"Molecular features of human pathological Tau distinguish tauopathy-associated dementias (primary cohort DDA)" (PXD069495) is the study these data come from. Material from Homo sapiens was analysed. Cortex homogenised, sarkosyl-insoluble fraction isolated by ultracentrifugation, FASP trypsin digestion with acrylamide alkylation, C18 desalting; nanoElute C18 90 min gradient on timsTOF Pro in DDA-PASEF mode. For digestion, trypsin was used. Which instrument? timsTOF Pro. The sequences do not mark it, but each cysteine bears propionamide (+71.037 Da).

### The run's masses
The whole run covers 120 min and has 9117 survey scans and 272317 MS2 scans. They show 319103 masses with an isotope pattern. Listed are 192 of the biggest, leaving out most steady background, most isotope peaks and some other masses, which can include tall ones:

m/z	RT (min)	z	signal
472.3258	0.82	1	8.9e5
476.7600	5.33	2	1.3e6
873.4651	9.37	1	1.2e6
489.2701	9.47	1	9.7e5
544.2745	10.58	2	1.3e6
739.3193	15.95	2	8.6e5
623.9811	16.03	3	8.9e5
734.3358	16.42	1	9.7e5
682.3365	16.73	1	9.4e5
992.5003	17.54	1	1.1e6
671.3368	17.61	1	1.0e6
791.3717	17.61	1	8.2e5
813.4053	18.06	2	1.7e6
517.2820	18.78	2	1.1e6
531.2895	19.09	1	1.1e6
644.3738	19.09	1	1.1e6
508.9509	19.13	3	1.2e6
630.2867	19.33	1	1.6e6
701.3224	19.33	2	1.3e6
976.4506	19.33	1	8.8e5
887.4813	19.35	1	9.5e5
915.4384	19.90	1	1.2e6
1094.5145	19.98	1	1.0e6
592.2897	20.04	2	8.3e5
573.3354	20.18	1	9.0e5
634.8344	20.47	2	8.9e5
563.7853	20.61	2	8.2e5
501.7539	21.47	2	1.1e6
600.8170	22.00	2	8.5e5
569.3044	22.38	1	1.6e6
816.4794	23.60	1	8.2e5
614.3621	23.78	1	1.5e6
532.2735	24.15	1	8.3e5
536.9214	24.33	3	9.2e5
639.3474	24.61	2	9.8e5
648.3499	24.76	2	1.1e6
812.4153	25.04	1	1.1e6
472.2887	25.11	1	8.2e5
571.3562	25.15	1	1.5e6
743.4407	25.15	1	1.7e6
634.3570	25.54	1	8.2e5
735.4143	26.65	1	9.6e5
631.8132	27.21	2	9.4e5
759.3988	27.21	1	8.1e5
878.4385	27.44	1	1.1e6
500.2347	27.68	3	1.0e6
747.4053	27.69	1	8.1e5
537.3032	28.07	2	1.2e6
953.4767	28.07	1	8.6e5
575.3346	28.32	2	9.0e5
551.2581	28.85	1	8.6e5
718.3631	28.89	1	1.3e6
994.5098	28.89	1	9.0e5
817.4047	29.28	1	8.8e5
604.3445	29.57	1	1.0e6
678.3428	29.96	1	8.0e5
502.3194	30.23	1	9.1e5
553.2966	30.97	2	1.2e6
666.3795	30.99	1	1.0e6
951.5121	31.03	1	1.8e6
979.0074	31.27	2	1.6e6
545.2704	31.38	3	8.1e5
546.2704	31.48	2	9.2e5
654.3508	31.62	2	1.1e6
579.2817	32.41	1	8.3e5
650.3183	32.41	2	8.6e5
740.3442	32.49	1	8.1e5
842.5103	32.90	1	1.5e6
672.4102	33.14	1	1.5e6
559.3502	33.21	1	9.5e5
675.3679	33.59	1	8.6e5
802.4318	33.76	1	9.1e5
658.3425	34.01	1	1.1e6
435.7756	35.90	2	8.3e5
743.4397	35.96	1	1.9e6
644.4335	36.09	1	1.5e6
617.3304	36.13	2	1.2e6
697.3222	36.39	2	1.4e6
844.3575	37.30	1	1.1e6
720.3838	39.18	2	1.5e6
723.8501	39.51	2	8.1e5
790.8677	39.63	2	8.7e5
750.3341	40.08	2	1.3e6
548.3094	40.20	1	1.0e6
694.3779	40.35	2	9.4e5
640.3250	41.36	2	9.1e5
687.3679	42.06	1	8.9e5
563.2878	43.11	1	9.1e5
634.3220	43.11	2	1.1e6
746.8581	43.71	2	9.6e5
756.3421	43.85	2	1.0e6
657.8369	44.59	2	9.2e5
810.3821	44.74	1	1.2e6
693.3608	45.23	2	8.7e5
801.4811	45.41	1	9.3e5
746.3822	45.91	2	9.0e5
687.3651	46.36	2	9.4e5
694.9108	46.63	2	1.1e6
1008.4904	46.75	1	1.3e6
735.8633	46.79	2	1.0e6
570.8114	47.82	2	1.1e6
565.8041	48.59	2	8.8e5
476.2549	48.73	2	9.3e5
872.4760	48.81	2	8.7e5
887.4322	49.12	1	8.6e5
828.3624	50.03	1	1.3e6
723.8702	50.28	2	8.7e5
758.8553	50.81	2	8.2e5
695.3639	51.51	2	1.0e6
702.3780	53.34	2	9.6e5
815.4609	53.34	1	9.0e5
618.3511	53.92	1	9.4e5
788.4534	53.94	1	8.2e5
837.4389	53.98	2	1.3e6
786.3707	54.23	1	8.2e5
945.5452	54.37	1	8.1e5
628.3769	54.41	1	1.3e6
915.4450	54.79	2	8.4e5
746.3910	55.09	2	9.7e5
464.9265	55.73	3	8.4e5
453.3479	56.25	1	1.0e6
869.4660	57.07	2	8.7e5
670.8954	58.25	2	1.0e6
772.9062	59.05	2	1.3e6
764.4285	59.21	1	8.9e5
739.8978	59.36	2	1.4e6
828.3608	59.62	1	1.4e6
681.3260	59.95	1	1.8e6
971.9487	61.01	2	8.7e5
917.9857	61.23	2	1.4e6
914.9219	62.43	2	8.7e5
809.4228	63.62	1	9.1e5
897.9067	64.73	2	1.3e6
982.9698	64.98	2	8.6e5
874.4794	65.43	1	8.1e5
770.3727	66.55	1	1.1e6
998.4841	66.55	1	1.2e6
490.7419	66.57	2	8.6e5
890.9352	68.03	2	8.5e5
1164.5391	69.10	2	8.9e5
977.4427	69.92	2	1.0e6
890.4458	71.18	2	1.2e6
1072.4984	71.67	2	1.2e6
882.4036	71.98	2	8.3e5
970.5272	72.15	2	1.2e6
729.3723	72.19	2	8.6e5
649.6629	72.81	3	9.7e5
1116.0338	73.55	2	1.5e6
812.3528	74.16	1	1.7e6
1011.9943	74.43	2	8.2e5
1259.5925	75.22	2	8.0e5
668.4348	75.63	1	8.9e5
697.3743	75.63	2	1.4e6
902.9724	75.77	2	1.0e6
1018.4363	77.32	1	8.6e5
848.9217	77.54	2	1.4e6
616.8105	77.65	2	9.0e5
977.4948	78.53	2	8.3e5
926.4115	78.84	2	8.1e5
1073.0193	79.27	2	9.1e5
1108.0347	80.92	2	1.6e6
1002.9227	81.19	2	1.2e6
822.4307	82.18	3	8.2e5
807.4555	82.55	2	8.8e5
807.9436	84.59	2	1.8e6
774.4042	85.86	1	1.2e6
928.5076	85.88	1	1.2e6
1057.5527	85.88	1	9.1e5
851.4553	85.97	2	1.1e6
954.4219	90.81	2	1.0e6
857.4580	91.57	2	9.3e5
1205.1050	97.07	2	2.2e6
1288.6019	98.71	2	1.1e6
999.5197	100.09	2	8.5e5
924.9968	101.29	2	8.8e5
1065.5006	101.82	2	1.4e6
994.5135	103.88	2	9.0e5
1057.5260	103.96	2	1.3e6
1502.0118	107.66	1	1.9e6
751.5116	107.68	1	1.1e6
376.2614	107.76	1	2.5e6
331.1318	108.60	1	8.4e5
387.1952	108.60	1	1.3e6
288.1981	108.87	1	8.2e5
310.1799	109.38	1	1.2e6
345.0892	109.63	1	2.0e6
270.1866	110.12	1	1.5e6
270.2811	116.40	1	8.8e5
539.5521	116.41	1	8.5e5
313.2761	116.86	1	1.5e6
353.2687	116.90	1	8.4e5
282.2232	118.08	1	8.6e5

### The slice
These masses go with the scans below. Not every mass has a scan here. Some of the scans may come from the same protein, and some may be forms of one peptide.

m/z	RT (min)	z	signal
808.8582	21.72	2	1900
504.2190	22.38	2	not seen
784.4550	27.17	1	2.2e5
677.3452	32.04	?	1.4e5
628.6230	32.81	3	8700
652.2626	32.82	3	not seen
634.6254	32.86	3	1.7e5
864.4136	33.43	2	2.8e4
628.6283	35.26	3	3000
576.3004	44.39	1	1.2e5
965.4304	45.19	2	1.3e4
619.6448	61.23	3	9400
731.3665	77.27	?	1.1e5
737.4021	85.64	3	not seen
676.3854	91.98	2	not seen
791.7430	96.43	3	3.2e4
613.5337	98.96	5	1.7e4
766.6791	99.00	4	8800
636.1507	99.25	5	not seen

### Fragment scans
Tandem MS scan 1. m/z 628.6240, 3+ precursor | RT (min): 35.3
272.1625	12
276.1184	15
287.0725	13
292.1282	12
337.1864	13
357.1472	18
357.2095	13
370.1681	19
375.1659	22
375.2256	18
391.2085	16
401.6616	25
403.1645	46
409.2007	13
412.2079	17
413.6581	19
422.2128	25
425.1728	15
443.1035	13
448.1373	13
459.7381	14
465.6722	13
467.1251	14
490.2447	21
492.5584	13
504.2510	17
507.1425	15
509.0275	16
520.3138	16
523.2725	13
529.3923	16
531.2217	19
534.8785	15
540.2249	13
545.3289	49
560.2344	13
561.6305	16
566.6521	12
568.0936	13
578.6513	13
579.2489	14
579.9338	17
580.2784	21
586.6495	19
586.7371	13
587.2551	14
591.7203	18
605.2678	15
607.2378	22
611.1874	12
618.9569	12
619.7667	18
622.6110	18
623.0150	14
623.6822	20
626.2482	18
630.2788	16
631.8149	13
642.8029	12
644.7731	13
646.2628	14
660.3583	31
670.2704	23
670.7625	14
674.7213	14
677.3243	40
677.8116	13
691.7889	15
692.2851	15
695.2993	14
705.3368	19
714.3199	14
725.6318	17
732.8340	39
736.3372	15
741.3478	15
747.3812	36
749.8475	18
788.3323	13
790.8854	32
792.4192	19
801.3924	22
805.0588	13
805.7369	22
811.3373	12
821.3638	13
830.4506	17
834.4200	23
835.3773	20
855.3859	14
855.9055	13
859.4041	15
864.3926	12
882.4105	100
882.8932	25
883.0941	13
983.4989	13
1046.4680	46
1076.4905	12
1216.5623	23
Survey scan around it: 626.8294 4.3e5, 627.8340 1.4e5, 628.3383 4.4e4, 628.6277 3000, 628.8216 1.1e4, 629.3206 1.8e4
Identified fragments: y3+ at 375.2256 | y5+ at 545.3289 | y6+ at 660.3583 | y7+ at 747.3812 | y8+ at 834.4200 | y10+ at 1046.4680 | y11++ at 580.2784 | y12+ at 1216.5623 | y13++ at 677.3243 | y14++ at 741.3478 | y15++ at 790.8854 | y16++ at 855.3859 | b3+ at 403.1645 | b4+ at 531.2217 | b12++ at 670.2704 | y3-H2O+ at 357.2095 | y8-NH3++ at 409.2007 | y14-NH3++ at 732.8340 | b7-NH3+ at 821.3638 | b10-H2O++ at 560.2344 | b15-NH3++ at 811.3373 | a3+ at 375.1659 | p-H2O+++ at 622.6110 | internal VQHG at 422.2128
Candidate sequences:
1. CEVQHGID(-18.01)DSSDAVEVK, probability 0.45
2. CEVQHGIDD(-18.01)SSDAVEVK, probability 0.45
Same sequence; the site is what is uncertain.

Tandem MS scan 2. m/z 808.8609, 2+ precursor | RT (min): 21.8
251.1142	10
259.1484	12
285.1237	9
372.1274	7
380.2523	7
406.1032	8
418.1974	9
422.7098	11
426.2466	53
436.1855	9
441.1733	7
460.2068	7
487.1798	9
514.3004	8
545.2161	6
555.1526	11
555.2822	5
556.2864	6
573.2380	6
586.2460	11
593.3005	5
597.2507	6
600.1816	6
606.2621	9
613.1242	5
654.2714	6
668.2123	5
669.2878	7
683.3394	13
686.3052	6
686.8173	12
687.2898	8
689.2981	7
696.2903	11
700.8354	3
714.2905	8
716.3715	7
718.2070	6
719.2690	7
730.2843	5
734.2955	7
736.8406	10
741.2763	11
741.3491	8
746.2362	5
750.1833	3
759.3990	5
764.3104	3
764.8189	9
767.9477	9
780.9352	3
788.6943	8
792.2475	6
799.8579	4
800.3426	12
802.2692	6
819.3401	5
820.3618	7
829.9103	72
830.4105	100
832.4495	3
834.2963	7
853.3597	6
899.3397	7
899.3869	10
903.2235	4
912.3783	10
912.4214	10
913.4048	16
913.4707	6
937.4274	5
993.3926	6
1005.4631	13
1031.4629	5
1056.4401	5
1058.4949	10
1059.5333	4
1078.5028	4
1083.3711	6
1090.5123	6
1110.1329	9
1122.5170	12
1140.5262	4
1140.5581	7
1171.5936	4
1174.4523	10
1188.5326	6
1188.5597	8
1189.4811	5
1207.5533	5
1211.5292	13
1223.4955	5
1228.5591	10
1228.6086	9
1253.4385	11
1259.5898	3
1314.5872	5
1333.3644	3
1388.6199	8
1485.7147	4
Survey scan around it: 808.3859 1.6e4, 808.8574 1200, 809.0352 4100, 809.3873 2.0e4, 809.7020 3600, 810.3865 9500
Identified fragments: y4+ at 426.2466 | y5+ at 555.2822 | y6+ at 683.3394 | y8+ at 912.4214 | y10+ at 1140.5262 | y12+ at 1314.5872 | y13++ at 686.3052 | y14++ at 736.8406 | b9+ at 819.3401 | y10-H2O+ at 1122.5170 | b4-H2O+ at 285.1237 | b8-H2O+ at 687.2898 | b12-NH3+ at 1174.4523 | p-H2O++ at 799.8579 | p-NH3++ at 800.3426
Candidate sequences:
1. GSTGSSDLNDQEPGPR, probability 0.99

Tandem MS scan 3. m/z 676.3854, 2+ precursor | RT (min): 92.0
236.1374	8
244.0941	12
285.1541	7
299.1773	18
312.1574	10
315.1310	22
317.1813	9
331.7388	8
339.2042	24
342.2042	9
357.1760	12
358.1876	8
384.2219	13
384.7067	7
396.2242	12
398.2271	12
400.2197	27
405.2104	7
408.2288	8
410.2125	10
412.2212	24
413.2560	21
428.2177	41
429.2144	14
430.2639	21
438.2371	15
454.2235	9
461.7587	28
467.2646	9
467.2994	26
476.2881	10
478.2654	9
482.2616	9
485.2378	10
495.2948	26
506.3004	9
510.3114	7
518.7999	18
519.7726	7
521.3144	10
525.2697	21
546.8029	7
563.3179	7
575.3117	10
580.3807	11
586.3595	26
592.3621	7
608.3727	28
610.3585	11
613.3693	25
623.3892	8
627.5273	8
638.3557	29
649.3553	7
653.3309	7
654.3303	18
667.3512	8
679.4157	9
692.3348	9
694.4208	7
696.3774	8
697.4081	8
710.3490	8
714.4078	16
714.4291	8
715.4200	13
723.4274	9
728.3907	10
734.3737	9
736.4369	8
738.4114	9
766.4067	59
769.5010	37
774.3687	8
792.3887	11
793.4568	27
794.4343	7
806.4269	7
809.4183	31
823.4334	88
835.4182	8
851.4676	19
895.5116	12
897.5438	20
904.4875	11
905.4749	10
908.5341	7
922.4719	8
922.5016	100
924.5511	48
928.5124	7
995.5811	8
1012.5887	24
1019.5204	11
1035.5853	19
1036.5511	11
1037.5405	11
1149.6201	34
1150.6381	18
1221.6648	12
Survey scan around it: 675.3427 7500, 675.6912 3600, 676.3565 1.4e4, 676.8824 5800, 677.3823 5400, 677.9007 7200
Identified fragments: y4+ at 317.1813 | y5+ at 430.2639 | y7+ at 586.3595 | y8+ at 714.4078 | y10+ at 924.5511 | y11+ at 995.5811 | b4+ at 357.1760 | b5+ at 428.2177 | b6+ at 525.2697 | b7+ at 638.3557 | b8+ at 766.4067 | b9+ at 823.4334 | b10+ at 922.5016 | b11+ at 1035.5853 | b13+ at 1149.6201 | y14-NH3+ at 1221.6648 | b10-H2O+ at 904.4875 | b10-NH3+ at 905.4749 | a5+ at 400.2197 | a7+ at 610.3585 | a8+ at 738.4114 | internal AGD at 244.0941 | internal QGV at 285.1541 | internal AGDA at 315.1310 | internal PLQ at 339.2042 | internal PLQG at 396.2242 | internal PLQGV at 495.2948 | internal PLQGVL at 608.3727
Candidate sequences:
1. IAGDAPLQGVLGGAL, probability 0.99

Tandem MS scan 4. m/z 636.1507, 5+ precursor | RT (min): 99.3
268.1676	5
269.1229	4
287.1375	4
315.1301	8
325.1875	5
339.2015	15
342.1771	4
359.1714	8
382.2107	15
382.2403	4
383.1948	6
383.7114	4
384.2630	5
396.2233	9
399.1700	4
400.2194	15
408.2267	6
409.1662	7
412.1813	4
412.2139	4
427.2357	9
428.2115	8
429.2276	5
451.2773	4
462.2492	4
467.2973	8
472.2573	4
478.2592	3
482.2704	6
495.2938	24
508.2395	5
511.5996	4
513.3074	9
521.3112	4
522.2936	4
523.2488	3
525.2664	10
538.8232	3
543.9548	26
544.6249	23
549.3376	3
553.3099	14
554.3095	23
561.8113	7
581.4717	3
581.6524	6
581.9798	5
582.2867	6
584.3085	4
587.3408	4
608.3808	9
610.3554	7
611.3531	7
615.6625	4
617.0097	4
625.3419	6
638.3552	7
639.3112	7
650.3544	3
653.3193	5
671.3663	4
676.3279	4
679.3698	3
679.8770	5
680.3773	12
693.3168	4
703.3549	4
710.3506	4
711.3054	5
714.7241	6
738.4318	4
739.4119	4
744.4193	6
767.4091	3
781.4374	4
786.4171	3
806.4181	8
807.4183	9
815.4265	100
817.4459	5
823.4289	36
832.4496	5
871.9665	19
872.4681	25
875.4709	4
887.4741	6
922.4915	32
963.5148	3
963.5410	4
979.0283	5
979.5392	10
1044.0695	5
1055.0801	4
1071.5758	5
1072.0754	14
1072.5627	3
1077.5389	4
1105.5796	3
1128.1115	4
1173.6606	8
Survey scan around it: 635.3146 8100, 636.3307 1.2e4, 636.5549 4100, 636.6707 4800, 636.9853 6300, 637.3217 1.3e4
Relative to scan 3, this peptide measures about 1824.96 Da heavier. Recurring here: scan 3's b5+, b6+, b7+, b9+ and b10+.
Identified fragments: y5+ at 553.3099 | y9++ at 561.8113 | y10++ at 611.3531 | y11++ at 679.8770 | y12+++ at 511.5996 | y13++ at 815.4265 | y13+++ at 543.9548 | y14++ at 871.9665 | y14+++ at 581.6524 | y16++ at 979.0283 | y19++ at 1071.5758 | y19+++ at 714.7241 | y20++ at 1128.1115 | b5+ at 428.2115 | b6+ at 525.2664 | b7+ at 638.3552 | b9+ at 823.4289 | b10+ at 922.4915 | b25+++ at 875.4709 | y3-NH3+ at 342.1771 | y9-NH3+ at 1105.5796 | y11-NH3++ at 671.3663 | b9-NH3+ at 806.4181 | a5+ at 400.2194 | a7+ at 610.3554 | internal AGDA at 315.1301 | internal PLQ at 339.2015 | internal PLQG at 396.2233 | internal PCH at 409.1662 | internal PLQGV at 495.2938 | internal PLQGVL at 608.3808 | y14++ iso1 at 872.4681
Candidate sequences:
1. IAGDAPLQGVLGGALTIPCHVHYLRPPPSR, probability 0.90

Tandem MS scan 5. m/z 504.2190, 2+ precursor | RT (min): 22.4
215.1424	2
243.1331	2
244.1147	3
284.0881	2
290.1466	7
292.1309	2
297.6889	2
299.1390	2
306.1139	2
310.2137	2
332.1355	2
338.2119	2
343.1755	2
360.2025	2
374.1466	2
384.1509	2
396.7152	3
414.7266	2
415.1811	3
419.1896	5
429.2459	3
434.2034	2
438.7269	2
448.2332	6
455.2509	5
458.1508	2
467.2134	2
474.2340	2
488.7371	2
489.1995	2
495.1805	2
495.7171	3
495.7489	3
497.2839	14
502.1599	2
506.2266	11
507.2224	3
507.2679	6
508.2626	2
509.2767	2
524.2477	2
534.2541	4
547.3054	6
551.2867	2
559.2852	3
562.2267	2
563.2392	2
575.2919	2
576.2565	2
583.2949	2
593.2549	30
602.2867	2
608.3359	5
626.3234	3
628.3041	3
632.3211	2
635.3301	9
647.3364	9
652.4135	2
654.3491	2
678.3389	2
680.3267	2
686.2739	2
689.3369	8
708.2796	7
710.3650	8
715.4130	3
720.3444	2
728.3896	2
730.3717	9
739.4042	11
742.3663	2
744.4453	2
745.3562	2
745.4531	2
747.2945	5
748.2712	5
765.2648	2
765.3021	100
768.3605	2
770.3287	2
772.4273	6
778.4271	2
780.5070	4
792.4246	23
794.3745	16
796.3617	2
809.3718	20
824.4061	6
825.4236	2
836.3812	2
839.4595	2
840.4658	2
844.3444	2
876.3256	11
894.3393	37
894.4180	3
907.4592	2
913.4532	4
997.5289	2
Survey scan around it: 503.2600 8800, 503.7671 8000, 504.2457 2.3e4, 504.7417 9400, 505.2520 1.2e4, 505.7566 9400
Identified fragments: y2+ at 290.1466 | y3+ at 419.1896 | y4+ at 506.2266 | y5+ at 593.2549 | y6+ at 708.2796 | y7+ at 765.3021 | y8+ at 894.3393 | b2+ at 243.1331 | b4+ at 415.1811 | y4-NH3+ at 489.1995 | y7-H2O+ at 747.2945 | y7-NH3+ at 748.2712 | y7-H2O++ at 374.1466 | y8-H2O+ at 876.3256 | a2+ at 215.1424
Candidate sequences:
1. LEGDSSEDR, probability 0.99

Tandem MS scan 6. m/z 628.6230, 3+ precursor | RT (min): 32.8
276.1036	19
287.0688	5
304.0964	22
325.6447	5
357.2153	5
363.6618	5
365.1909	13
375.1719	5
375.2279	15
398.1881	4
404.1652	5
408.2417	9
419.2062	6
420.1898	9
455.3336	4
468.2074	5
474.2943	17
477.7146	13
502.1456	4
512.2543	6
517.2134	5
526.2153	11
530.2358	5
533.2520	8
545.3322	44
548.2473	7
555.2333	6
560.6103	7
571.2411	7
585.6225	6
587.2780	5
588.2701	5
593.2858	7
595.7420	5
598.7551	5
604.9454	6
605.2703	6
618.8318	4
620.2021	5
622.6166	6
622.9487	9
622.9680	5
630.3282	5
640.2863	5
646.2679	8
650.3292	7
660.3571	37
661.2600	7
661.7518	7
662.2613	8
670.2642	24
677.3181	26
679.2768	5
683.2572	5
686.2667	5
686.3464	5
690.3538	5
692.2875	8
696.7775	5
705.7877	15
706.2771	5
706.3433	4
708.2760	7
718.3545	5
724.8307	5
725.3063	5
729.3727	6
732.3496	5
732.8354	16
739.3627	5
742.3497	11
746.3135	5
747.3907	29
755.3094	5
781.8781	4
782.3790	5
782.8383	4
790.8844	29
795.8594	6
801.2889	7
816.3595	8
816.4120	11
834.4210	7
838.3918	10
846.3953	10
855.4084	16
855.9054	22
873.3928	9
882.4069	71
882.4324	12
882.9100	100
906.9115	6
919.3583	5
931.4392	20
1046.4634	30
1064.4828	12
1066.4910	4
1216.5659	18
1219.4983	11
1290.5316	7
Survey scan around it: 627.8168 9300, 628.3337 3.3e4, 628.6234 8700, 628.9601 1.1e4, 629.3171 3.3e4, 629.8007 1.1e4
Identified fragments: -
Candidate sequences: no reliable match

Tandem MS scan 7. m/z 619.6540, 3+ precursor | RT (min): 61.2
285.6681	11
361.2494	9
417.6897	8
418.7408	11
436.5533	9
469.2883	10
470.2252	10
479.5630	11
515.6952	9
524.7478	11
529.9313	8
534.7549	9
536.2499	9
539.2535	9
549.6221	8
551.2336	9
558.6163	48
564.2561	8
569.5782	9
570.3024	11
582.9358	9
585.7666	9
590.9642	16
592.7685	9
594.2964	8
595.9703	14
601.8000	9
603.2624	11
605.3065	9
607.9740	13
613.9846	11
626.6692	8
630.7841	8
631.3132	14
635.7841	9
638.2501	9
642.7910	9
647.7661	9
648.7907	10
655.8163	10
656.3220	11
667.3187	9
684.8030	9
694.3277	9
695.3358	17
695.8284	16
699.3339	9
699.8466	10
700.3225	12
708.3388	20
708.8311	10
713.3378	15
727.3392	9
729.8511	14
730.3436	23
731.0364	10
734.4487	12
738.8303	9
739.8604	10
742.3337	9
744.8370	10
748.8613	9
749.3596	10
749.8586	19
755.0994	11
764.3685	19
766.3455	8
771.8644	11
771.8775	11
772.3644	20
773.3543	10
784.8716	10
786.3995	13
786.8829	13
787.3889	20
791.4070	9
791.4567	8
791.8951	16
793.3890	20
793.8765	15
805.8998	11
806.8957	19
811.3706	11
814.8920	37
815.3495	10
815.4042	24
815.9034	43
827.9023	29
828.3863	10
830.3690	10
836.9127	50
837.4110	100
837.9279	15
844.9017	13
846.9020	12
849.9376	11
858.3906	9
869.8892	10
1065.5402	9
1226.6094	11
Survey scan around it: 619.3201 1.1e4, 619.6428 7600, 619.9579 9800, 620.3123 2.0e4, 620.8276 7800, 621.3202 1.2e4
Identified fragments: -
Candidate sequences: no reliable match

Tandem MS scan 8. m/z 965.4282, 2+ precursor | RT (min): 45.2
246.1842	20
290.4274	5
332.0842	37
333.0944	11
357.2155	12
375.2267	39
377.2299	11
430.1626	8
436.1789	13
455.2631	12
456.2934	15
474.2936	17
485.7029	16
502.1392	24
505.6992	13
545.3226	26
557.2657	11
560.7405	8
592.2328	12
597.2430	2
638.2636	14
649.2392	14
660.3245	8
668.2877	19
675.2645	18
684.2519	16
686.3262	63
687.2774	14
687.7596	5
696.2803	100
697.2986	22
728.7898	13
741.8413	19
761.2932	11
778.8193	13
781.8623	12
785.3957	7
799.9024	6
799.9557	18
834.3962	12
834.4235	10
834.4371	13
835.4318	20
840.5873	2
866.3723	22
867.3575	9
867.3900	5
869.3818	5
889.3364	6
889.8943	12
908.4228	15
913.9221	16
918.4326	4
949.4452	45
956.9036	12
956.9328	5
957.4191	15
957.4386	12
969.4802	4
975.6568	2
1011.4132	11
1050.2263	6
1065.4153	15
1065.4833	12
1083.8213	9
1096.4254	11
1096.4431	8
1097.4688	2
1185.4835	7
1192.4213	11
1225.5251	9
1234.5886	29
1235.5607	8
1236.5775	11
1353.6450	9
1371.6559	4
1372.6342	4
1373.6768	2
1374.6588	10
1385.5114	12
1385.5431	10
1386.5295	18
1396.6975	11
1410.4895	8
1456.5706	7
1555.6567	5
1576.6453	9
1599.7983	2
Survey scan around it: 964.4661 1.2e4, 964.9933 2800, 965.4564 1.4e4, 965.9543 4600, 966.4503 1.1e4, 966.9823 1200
Identified fragments: y2+ at 246.1842 | y3+ at 375.2267 | y4+ at 474.2936 | y5+ at 545.3226 | y8+ at 834.4235 | y9+ at 949.4452 | y12+ at 1234.5886 | y13+ at 1371.6559 | y13++ at 686.3262 | y15++ at 799.9024 | b5+ at 696.2803 | b7+ at 866.3723 | b9+ at 1096.4431 | b10++ at 592.2328 | b12+ at 1385.5431 | b13+ at 1456.5706 | b13++ at 728.7898 | b14+ at 1555.6567 | y3-H2O+ at 357.2155 | y13-H2O+ at 1353.6450 | y14-NH3++ at 741.8413 | b12-H2O++ at 684.2519 | a5+ at 668.2877 | p-NH3++ at 956.9036
Candidate sequences:
1. (+27.99)-CEVQHGIDDSSDAVEVK, probability 0.75

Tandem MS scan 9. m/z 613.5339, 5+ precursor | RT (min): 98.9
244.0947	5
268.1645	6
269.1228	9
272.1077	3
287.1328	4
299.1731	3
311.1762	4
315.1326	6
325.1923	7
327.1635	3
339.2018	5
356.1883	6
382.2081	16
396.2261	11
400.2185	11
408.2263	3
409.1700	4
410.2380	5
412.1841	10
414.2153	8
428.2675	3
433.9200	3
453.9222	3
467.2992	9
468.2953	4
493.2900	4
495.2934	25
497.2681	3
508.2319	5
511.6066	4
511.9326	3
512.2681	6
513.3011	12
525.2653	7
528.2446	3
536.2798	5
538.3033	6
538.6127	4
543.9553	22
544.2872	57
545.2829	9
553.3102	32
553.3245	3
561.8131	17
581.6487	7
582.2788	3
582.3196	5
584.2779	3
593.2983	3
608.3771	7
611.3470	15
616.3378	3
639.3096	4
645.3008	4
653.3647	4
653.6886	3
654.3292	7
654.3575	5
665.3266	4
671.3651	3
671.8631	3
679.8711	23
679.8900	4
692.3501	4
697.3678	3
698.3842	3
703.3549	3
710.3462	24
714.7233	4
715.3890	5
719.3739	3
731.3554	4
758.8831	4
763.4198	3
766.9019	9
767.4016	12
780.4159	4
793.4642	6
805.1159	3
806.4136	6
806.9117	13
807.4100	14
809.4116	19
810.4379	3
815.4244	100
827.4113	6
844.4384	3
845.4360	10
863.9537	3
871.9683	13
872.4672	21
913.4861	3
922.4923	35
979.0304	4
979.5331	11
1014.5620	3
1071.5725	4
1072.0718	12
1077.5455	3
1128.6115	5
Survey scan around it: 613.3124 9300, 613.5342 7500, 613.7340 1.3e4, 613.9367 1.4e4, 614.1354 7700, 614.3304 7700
Relative to scan 4, this peptide measures about 113.08 Da lighter. Recurring here: that scan's y12+++, y13++, y13+++, y14++, y14+++, y16++, y19++ and y19+++. Shifted by that mass: that scan's b5+ to 315.1326 (b4+ here), b6+ to 412.1841 (b5+ here), b7+ to 525.2653 (b6+ here), b9+ to 710.3462 (b8+ here), b10+ to 809.4116 (b9+ here).
Identified fragments: y5+ at 553.3102 | y8++ at 493.2900 | y9++ at 561.8131 | y10++ at 611.3470 | y11++ at 679.8711 | y12++ at 766.9019 | y12+++ at 511.6066 | y13++ at 815.4244 | y13+++ at 543.9553 | y14++ at 871.9683 | y14+++ at 581.6487 | y16++ at 979.0304 | y17++ at 1014.5620 | y19++ at 1071.5725 | y19+++ at 714.7233 | b3+ at 244.0947 | b4+ at 315.1326 | b5+ at 412.1841 | b6+ at 525.2653 | b8+ at 710.3462 | b9+ at 809.4116 | b10+ at 922.4923 | b11+ at 979.5331 | y5-NH3+ at 536.2798 | y11-NH3++ at 671.3651 | y13-H2O++ at 806.4136 | y13-NH3++ at 806.9117 | y15-H2O++ at 913.4861 | internal PC at 272.1077 | internal LQG at 299.1731 | internal PLQ at 339.2018 | internal PLQG at 396.2261 | internal APLQ at 410.2380 | internal HYL at 414.2153 | internal PLQGV at 495.2934 | internal PCHV at 508.2319 | internal PLQGVL at 608.3771 | y11-NH3++ iso1 at 671.8631 | y12++ iso1 at 767.4016 | y13-NH3++ iso1 at 807.4100 | y14++ iso1 at 872.4672
Candidate sequences:
1. AGDAPLQGVLGGALTIPCHVHYLRPPPSR, probability 0.99

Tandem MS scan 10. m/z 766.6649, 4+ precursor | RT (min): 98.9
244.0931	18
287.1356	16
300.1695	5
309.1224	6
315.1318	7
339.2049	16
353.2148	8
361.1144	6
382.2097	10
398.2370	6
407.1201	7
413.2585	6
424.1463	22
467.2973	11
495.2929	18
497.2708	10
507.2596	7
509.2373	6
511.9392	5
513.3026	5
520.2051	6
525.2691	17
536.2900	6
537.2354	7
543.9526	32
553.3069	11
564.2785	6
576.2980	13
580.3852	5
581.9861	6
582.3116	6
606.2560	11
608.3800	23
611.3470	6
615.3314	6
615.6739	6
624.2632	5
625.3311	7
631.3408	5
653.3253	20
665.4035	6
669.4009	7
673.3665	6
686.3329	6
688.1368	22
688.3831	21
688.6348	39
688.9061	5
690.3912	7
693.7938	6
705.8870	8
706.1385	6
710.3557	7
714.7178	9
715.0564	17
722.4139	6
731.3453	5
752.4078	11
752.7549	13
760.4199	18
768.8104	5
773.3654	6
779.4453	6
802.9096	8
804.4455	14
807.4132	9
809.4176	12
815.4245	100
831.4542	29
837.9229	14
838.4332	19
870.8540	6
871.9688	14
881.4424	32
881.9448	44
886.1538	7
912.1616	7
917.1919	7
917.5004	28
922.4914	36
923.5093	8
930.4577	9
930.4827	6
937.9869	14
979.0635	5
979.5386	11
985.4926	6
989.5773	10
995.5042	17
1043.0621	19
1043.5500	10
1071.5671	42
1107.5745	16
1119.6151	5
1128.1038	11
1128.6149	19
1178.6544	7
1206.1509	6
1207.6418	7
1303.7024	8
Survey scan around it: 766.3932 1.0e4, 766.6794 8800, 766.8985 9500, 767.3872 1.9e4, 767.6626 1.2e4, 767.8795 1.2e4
The same neutral mass as scan 9, in a different charge state and at about the same time. Recurring here: scan 9's b11+, y5+, y10++, y13++, y13+++, y14++, y19++ and y19+++.
Identified fragments: y5+ at 553.3069 | y10++ at 611.3470 | y13++ at 815.4245 | y13+++ at 543.9526 | y14++ at 871.9688 | y15+++ at 615.3314 | y18++ at 1043.0621 | y19++ at 1071.5671 | y19+++ at 714.7178 | y20++ at 1128.1038 | y20+++ at 752.4078 | y22++ at 1206.1509 | y22+++ at 804.4455 | y25+++ at 917.1919 | y26++++ at 705.8870 | b3+ at 244.0931 | b4+ at 315.1318 | b6+ at 525.2691 | b7+ at 653.3253 | b8+ at 710.3557 | b9+ at 809.4176 | b10+ at 922.4914 | b11+ at 979.5386 | b13+ at 1107.5745 | y5-NH3+ at 536.2900 | y20-NH3++ at 1119.6151 | b6-H2O+ at 507.2596 | b15-H2O+ at 1303.7024 | a4+ at 287.1356 | a6+ at 497.2708 | a7+ at 625.3311 | internal PLQ at 339.2049 | internal LQGV at 398.2370 | internal PLQGV at 495.2929 | internal PLQGVL at 608.3800 | y26++++ iso1 at 706.1385 | y19+++ iso1 at 715.0564 | y20++ iso1 at 1128.6149
Candidate sequences:
1. AGDAPLQGVLGGALTIPCHVHYLRPPPSR, probability 0.99

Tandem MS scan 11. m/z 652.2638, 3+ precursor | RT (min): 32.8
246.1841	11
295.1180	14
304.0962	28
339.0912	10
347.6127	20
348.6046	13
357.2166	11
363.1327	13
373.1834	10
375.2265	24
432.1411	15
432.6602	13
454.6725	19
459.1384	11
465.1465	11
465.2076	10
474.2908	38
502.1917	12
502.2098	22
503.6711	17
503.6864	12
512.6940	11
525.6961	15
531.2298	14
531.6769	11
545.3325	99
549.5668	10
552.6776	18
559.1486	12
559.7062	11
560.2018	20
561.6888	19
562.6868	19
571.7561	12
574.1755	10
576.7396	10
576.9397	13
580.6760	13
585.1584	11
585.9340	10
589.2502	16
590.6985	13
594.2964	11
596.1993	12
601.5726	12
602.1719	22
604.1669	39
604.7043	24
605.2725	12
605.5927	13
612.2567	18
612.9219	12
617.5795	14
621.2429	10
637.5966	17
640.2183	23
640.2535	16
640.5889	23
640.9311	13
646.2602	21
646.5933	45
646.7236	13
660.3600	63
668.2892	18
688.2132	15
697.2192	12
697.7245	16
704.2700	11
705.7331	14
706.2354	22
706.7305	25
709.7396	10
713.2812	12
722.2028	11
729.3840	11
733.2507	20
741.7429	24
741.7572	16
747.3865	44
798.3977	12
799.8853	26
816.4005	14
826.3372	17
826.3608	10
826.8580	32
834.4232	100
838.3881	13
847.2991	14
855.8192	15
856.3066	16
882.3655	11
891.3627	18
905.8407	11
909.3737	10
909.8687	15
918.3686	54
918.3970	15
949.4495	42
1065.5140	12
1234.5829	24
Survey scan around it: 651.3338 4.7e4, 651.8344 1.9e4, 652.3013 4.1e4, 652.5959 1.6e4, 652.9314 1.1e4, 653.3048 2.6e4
Identified fragments: -
Candidate sequences: no reliable match

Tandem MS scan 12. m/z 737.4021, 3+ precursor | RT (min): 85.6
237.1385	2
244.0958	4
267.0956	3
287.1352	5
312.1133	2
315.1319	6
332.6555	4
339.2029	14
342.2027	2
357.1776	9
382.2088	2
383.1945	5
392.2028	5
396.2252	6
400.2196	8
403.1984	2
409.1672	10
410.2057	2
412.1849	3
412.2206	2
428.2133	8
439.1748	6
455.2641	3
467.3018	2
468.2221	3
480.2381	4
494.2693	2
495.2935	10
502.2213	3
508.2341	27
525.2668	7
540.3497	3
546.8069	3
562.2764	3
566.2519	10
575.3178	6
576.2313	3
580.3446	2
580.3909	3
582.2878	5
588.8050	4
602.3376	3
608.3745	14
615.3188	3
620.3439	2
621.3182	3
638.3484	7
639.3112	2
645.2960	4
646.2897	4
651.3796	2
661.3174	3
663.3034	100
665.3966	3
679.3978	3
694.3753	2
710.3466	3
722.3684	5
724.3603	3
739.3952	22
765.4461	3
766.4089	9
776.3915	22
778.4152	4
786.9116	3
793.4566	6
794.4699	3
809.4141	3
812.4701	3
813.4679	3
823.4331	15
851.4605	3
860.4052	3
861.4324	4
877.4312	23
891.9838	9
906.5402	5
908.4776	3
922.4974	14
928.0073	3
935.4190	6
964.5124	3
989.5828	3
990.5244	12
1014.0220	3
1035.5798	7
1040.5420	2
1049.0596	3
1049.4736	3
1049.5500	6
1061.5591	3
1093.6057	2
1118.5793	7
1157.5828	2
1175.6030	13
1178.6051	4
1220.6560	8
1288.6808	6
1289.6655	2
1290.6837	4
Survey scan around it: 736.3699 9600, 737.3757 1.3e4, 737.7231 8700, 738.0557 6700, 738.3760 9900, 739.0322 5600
Relative to scan 3, this peptide measures about 858.43 Da heavier. The peaks in common include that scan's b4+, b5+, b6+, b7+, b8+, b9+, b10+ and b11+. Moved by the same mass: scan 3's y4+ to 1175.6030 (y11+ here), y5+ to 1288.6808 (y12+ here).
Identified fragments: y3+ at 392.2028 | y4+ at 566.2519 | y5+ at 663.3034 | y6+ at 776.3915 | y7+ at 877.4312 | y8+ at 990.5244 | y9+ at 1061.5591 | y10+ at 1118.5793 | y11+ at 1175.6030 | y12+ at 1288.6808 | y13++ at 694.3753 | y15++ at 786.9116 | y17++ at 891.9838 | y21++ at 1049.0596 | b4+ at 357.1776 | b5+ at 428.2133 | b6+ at 525.2668 | b7+ at 638.3484 | b8+ at 766.4089 | b9+ at 823.4331 | b10+ at 922.4974 | b11+ at 1035.5798 | b14+ at 1220.6560 | y11-H2O+ at 1157.5828 | y15-NH3++ at 778.4152 | y21-NH3++ at 1040.5420 | b5-H2O+ at 410.2057 | b7-H2O+ at 620.3439 | a5+ at 400.2196 | internal CH at 312.1133 | internal AGDA at 315.1319 | internal PLQ at 339.2029 | internal PLQG at 396.2252 | internal PCH at 409.1672 | internal PLQGV at 495.2935 | internal PCHV at 508.2341 | internal PLQGVL at 608.3745
Candidate sequences:
1. IAGDAPLQGVLGGALTIPCHVH, probability 0.99

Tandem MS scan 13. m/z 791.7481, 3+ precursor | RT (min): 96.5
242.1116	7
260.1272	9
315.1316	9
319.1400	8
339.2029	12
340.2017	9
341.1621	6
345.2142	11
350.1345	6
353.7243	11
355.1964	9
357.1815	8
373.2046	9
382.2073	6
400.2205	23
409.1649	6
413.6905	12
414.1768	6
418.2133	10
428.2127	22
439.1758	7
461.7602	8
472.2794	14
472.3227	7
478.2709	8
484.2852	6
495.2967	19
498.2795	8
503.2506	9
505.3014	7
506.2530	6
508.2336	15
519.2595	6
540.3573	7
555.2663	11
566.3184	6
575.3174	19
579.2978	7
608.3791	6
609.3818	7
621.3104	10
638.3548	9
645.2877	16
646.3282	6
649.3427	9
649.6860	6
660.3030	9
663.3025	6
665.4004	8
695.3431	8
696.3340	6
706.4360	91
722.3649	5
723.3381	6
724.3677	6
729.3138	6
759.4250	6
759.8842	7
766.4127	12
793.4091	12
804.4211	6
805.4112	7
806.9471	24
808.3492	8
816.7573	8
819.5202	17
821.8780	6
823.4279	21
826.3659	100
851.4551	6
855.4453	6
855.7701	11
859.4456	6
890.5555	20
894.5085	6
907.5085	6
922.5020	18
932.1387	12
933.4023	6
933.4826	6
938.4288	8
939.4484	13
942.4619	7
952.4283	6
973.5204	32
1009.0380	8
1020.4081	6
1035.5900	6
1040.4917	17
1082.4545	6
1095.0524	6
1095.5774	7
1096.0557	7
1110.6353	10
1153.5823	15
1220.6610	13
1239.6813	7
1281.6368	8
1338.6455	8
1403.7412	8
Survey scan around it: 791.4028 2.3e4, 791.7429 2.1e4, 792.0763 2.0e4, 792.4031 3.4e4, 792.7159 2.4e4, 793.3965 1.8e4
Relative to scan 12, the neutral mass is about 163.04 Da heavier. Shared peaks include scan 12's b4+, b5+, b7+, b8+, b9+, b10+, b11+ and b14+. Shifted by that mass: scan 12's y6+ to 939.4484 (y7+ here), y7+ to 1040.4917 (y8+ here), y8+ to 1153.5823 (y9+ here), y10+ to 1281.6368 (y11+ here), y11+ to 1338.6455 (y12+ here).
Identified fragments: y2+ at 319.1400 | y3+ at 418.2133 | y4+ at 555.2663 | y5+ at 729.3138 | y6+ at 826.3659 | y6++ at 413.6905 | y7+ at 939.4484 | y8+ at 1040.4917 | y9+ at 1153.5823 | y11+ at 1281.6368 | y12+ at 1338.6455 | y15++ at 804.4211 | y18++ at 973.5204 | y19++ at 1009.0380 | y21++ at 1095.0524 | b4+ at 357.1815 | b5+ at 428.2127 | b7+ at 638.3548 | b8+ at 766.4127 | b9+ at 823.4279 | b10+ at 922.5020 | b11+ at 1035.5900 | b14+ at 1220.6610 | y16-H2O++ at 859.4456 | b9-H2O+ at 805.4112 | a5+ at 400.2205 | a10+ at 894.5085 | internal AGDA at 315.1316 | internal PLQ at 339.2029 | internal PCH at 409.1649 | internal PCHV at 508.2336 | internal PLQGVL at 608.3791 | internal PCHVH at 645.2877
Candidate sequences:
1. IAGDAPLQGVLGGALTIPCHVHY, probability 0.99

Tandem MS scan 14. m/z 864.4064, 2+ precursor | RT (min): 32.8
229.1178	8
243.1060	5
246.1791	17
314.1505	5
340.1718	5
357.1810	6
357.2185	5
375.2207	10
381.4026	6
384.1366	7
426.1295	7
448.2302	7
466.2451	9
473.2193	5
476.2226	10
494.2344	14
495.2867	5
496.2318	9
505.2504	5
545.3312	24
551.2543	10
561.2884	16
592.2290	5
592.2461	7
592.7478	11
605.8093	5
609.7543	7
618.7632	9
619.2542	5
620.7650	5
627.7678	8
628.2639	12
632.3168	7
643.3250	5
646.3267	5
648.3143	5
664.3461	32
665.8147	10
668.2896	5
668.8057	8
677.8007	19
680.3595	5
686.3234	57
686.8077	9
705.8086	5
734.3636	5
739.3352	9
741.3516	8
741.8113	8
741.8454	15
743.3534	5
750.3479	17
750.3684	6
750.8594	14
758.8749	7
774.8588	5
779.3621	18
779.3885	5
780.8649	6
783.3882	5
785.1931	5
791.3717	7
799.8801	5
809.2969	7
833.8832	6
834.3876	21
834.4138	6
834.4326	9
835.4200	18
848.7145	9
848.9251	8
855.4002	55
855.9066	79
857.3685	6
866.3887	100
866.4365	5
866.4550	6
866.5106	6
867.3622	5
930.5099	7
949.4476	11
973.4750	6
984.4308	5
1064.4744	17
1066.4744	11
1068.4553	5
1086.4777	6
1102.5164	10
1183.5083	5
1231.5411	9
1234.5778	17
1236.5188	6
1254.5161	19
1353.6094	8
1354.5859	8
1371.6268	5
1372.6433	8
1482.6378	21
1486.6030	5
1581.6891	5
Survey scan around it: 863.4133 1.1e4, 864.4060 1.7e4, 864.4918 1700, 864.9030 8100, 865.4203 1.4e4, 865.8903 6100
Identified fragments: y2+ at 246.1791 | y3+ at 375.2207 | y5+ at 545.3312 | y8+ at 834.4138 | y9+ at 949.4476 | y10+ at 1064.4744 | y12+ at 1234.5778 | y13+ at 1371.6268 | y13++ at 686.3234 | y14++ at 750.3479 | y15++ at 799.8801 | b2+ at 229.1178 | b3+ at 357.1810 | b4+ at 494.2344 | b5+ at 551.2543 | b6+ at 664.3461 | b7+ at 779.3621 | b10+ at 1068.4553 | b11+ at 1183.5083 | b11++ at 592.2461 | b12+ at 1254.5161 | b12++ at 627.7678 | b13+ at 1353.6094 | b14+ at 1482.6378 | b14++ at 741.8113 | b15+ at 1581.6891 | y3-H2O+ at 357.2185 | y6-NH3+ at 643.3250 | y13-NH3+ at 1354.5859 | y13-NH3++ at 677.8007 | y14-H2O++ at 741.3516 | y14-NH3++ at 741.8454 | y15-NH3++ at 791.3717 | b4-H2O+ at 476.2226 | b6-H2O+ at 646.3267 | b12-H2O+ at 1236.5188 | b12-H2O++ at 618.7632 | b12-NH3++ at 619.2542 | b13-H2O++ at 668.2896 | p-H2O++ at 855.4002 | p-NH3++ at 855.9066 | b12++ iso1 at 628.2639
Candidate sequences:
1. EVQHGIDDSSDAVEVK, probability 0.99

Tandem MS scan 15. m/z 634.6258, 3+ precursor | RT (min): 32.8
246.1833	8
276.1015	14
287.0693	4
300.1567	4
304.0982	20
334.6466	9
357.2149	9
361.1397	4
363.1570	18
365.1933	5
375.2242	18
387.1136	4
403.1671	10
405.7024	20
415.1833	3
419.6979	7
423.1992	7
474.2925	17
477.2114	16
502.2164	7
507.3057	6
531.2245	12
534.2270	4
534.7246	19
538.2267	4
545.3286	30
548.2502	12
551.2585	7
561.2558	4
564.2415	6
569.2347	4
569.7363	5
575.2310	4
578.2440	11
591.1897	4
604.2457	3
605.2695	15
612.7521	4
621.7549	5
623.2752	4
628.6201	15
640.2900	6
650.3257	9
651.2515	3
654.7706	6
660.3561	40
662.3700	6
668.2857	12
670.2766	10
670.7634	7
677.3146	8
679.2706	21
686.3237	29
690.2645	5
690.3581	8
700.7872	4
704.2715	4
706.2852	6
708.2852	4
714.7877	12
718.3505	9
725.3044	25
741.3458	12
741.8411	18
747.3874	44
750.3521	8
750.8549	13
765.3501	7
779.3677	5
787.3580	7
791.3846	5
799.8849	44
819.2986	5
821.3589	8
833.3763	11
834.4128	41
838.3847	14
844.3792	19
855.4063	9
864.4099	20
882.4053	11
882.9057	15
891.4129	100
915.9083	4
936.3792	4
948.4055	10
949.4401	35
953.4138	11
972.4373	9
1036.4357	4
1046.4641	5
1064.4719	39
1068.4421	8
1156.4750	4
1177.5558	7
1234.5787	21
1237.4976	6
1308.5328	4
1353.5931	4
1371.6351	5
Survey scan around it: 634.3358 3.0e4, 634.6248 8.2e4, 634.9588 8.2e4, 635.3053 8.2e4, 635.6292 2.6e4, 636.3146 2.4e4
Against scan 14, the neutral mass is about 174.06 Da heavier. The peaks in common include scan 14's y8+, y9+, y10+, y12+, y13+, y13++, y14++ and y15++. Shifted by that mass: that scan's b2+ to 403.1671 (b3+ here), b4+ to 668.2857 (b5+ here), b5+ to 725.3044 (b6+ here), b6+ to 838.3847 (b7+ here), b7+ to 953.4138 (b8+ here).
Identified fragments: y2+ at 246.1833 | y3+ at 375.2242 | y4+ at 474.2925 | y5+ at 545.3286 | y6+ at 660.3561 | y7+ at 747.3874 | y8+ at 834.4128 | y9+ at 949.4401 | y10+ at 1064.4719 | y11+ at 1177.5558 | y12+ at 1234.5787 | y13+ at 1371.6351 | y13++ at 686.3237 | y14++ at 750.3521 | y15++ at 799.8849 | y16++ at 864.4099 | b2+ at 304.0982 | b3+ at 403.1671 | b4+ at 531.2245 | b5+ at 668.2857 | b5++ at 334.6466 | b6+ at 725.3044 | b6++ at 363.1570 | b7+ at 838.3847 | b7++ at 419.6979 | b8+ at 953.4138 | b8++ at 477.2114 | b9+ at 1068.4421 | b9++ at 534.7246 | b10++ at 578.2440 | b11++ at 621.7549 | b12++ at 679.2706 | b13++ at 714.7877 | y3-H2O+ at 357.2149 | y7-H2O++ at 365.1933 | y10-H2O+ at 1046.4641 | y13-H2O++ at 677.3146 | y14-H2O++ at 741.3458 | y14-NH3++ at 741.8411 | y16-H2O++ at 855.4063 | b5-NH3+ at 651.2515 | b6-NH3+ at 708.2852 | b7-NH3+ at 821.3589 | b8-NH3+ at 936.3792 | b10-H2O++ at 569.2347 | b11-H2O++ at 612.7521 | b12-NH3++ at 670.7634 | b13-NH3++ at 706.2852 | a2+ at 276.1015 | a5+ at 640.2900 | p-H2O+++ at 628.6201 | internal AVE at 300.1567 | internal DAVE at 415.1833 | internal HGID at 423.1992 | b10-H2O++ iso1 at 569.7363 | y14++ iso1 at 750.8549
Candidate sequences:
1. CEVQHGIDDSSDAVEVK, probability 0.99

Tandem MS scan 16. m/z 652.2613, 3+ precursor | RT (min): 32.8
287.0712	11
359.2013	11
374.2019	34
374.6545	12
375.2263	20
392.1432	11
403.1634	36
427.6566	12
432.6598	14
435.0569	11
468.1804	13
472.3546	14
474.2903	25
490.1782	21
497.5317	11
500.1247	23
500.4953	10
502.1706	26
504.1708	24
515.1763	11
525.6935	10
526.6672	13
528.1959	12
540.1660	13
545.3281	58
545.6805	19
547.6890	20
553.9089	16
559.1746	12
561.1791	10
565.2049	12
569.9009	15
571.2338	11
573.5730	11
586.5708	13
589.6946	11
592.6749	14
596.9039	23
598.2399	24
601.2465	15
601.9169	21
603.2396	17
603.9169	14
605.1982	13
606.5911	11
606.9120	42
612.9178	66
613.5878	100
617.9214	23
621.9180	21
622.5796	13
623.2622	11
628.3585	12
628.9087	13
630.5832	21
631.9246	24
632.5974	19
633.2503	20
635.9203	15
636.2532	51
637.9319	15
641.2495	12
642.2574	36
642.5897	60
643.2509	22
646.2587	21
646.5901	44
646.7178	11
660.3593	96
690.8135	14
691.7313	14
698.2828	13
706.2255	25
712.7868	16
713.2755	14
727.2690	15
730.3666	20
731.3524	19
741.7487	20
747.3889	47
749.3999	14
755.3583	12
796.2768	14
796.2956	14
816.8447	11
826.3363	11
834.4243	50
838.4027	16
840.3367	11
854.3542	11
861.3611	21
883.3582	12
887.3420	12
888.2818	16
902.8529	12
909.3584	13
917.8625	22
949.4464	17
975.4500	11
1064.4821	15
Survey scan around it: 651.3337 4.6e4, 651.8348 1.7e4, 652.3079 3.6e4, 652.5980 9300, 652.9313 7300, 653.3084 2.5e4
Relative to scan 15, the neutral mass is about 52.91 Da heavier. Recurring here: that scan's b7+, y3+, y4+, y5+, y6+, y7+, y8+ and y9+. Moved by the same mass, divided by the ion's charge: scan 15's b9++ to 561.1791, y13++ to 712.7868, y15++ to 826.3363.
Identified fragments: y3+ at 375.2263 | y4+ at 474.2903 | y5+ at 545.3281 | y6+ at 660.3593 | y7+ at 747.3889 | y7++ at 374.2019 | y8+ at 834.4243 | y9+ at 949.4464 | y13++ at 712.7868 | y15++ at 826.3363 | b3+ at 403.1634 | b7+ at 838.4027 | b9++ at 561.1791 | y7-NH3+ at 730.3666 | p-H2O+++ at 646.2587 | p-NH3+++ at 646.5901
Candidate sequences:
1. CEVQHGIDDSSDAVEVK with an iron(III) ion in place of three protons (+52.911 Da) (unlocalised), probability 0.90

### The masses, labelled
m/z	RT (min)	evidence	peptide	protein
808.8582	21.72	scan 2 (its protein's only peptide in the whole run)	GSTGSSDLNDQEPGPR	SYTL5 (rests on one peptide)
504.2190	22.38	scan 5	LEGDSSEDR	BCAN
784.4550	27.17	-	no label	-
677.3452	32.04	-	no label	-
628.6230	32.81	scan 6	no label	-
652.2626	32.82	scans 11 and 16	CEVQHGIDDSSDAVEVK plus an iron(III) ion in place of three protons (+52.911 Da), site not determined	BCAN
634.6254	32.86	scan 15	CEVQHGIDDSSDAVEVK	BCAN
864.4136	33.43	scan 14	EVQHGIDDSSDAVEVK	BCAN
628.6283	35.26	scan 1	CEVQHGID(-18.01)DSSDAVEVK (site uncertain)	BCAN
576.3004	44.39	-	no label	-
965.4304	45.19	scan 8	(+27.99)-CEVQHGIDDSSDAVEVK (uncertain)	BCAN, if the peptide is right
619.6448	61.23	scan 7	no label	-
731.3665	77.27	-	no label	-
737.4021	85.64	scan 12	IAGDAPLQGVLGGALTIPCHVH	BCAN
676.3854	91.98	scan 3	IAGDAPLQGVLGGAL	BCAN
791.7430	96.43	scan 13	IAGDAPLQGVLGGALTIPCHVHY	BCAN
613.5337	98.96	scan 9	AGDAPLQGVLGGALTIPCHVHYLRPPPSR	BCAN
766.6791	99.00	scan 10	AGDAPLQGVLGGALTIPCHVHYLRPPPSR	BCAN
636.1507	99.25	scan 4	IAGDAPLQGVLGGALTIPCHVHYLRPPPSR	BCAN

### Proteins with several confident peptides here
- Scans 1, 3, 4, 5, 9, 10, 12, 13, 14, 15 and 16: 8 peptides of Brevican core protein (BCAN, Q96GW7). These scans cover residues 25-33, 39-68 and 137-153 of its 911 residues. Scan 8 may belong here too.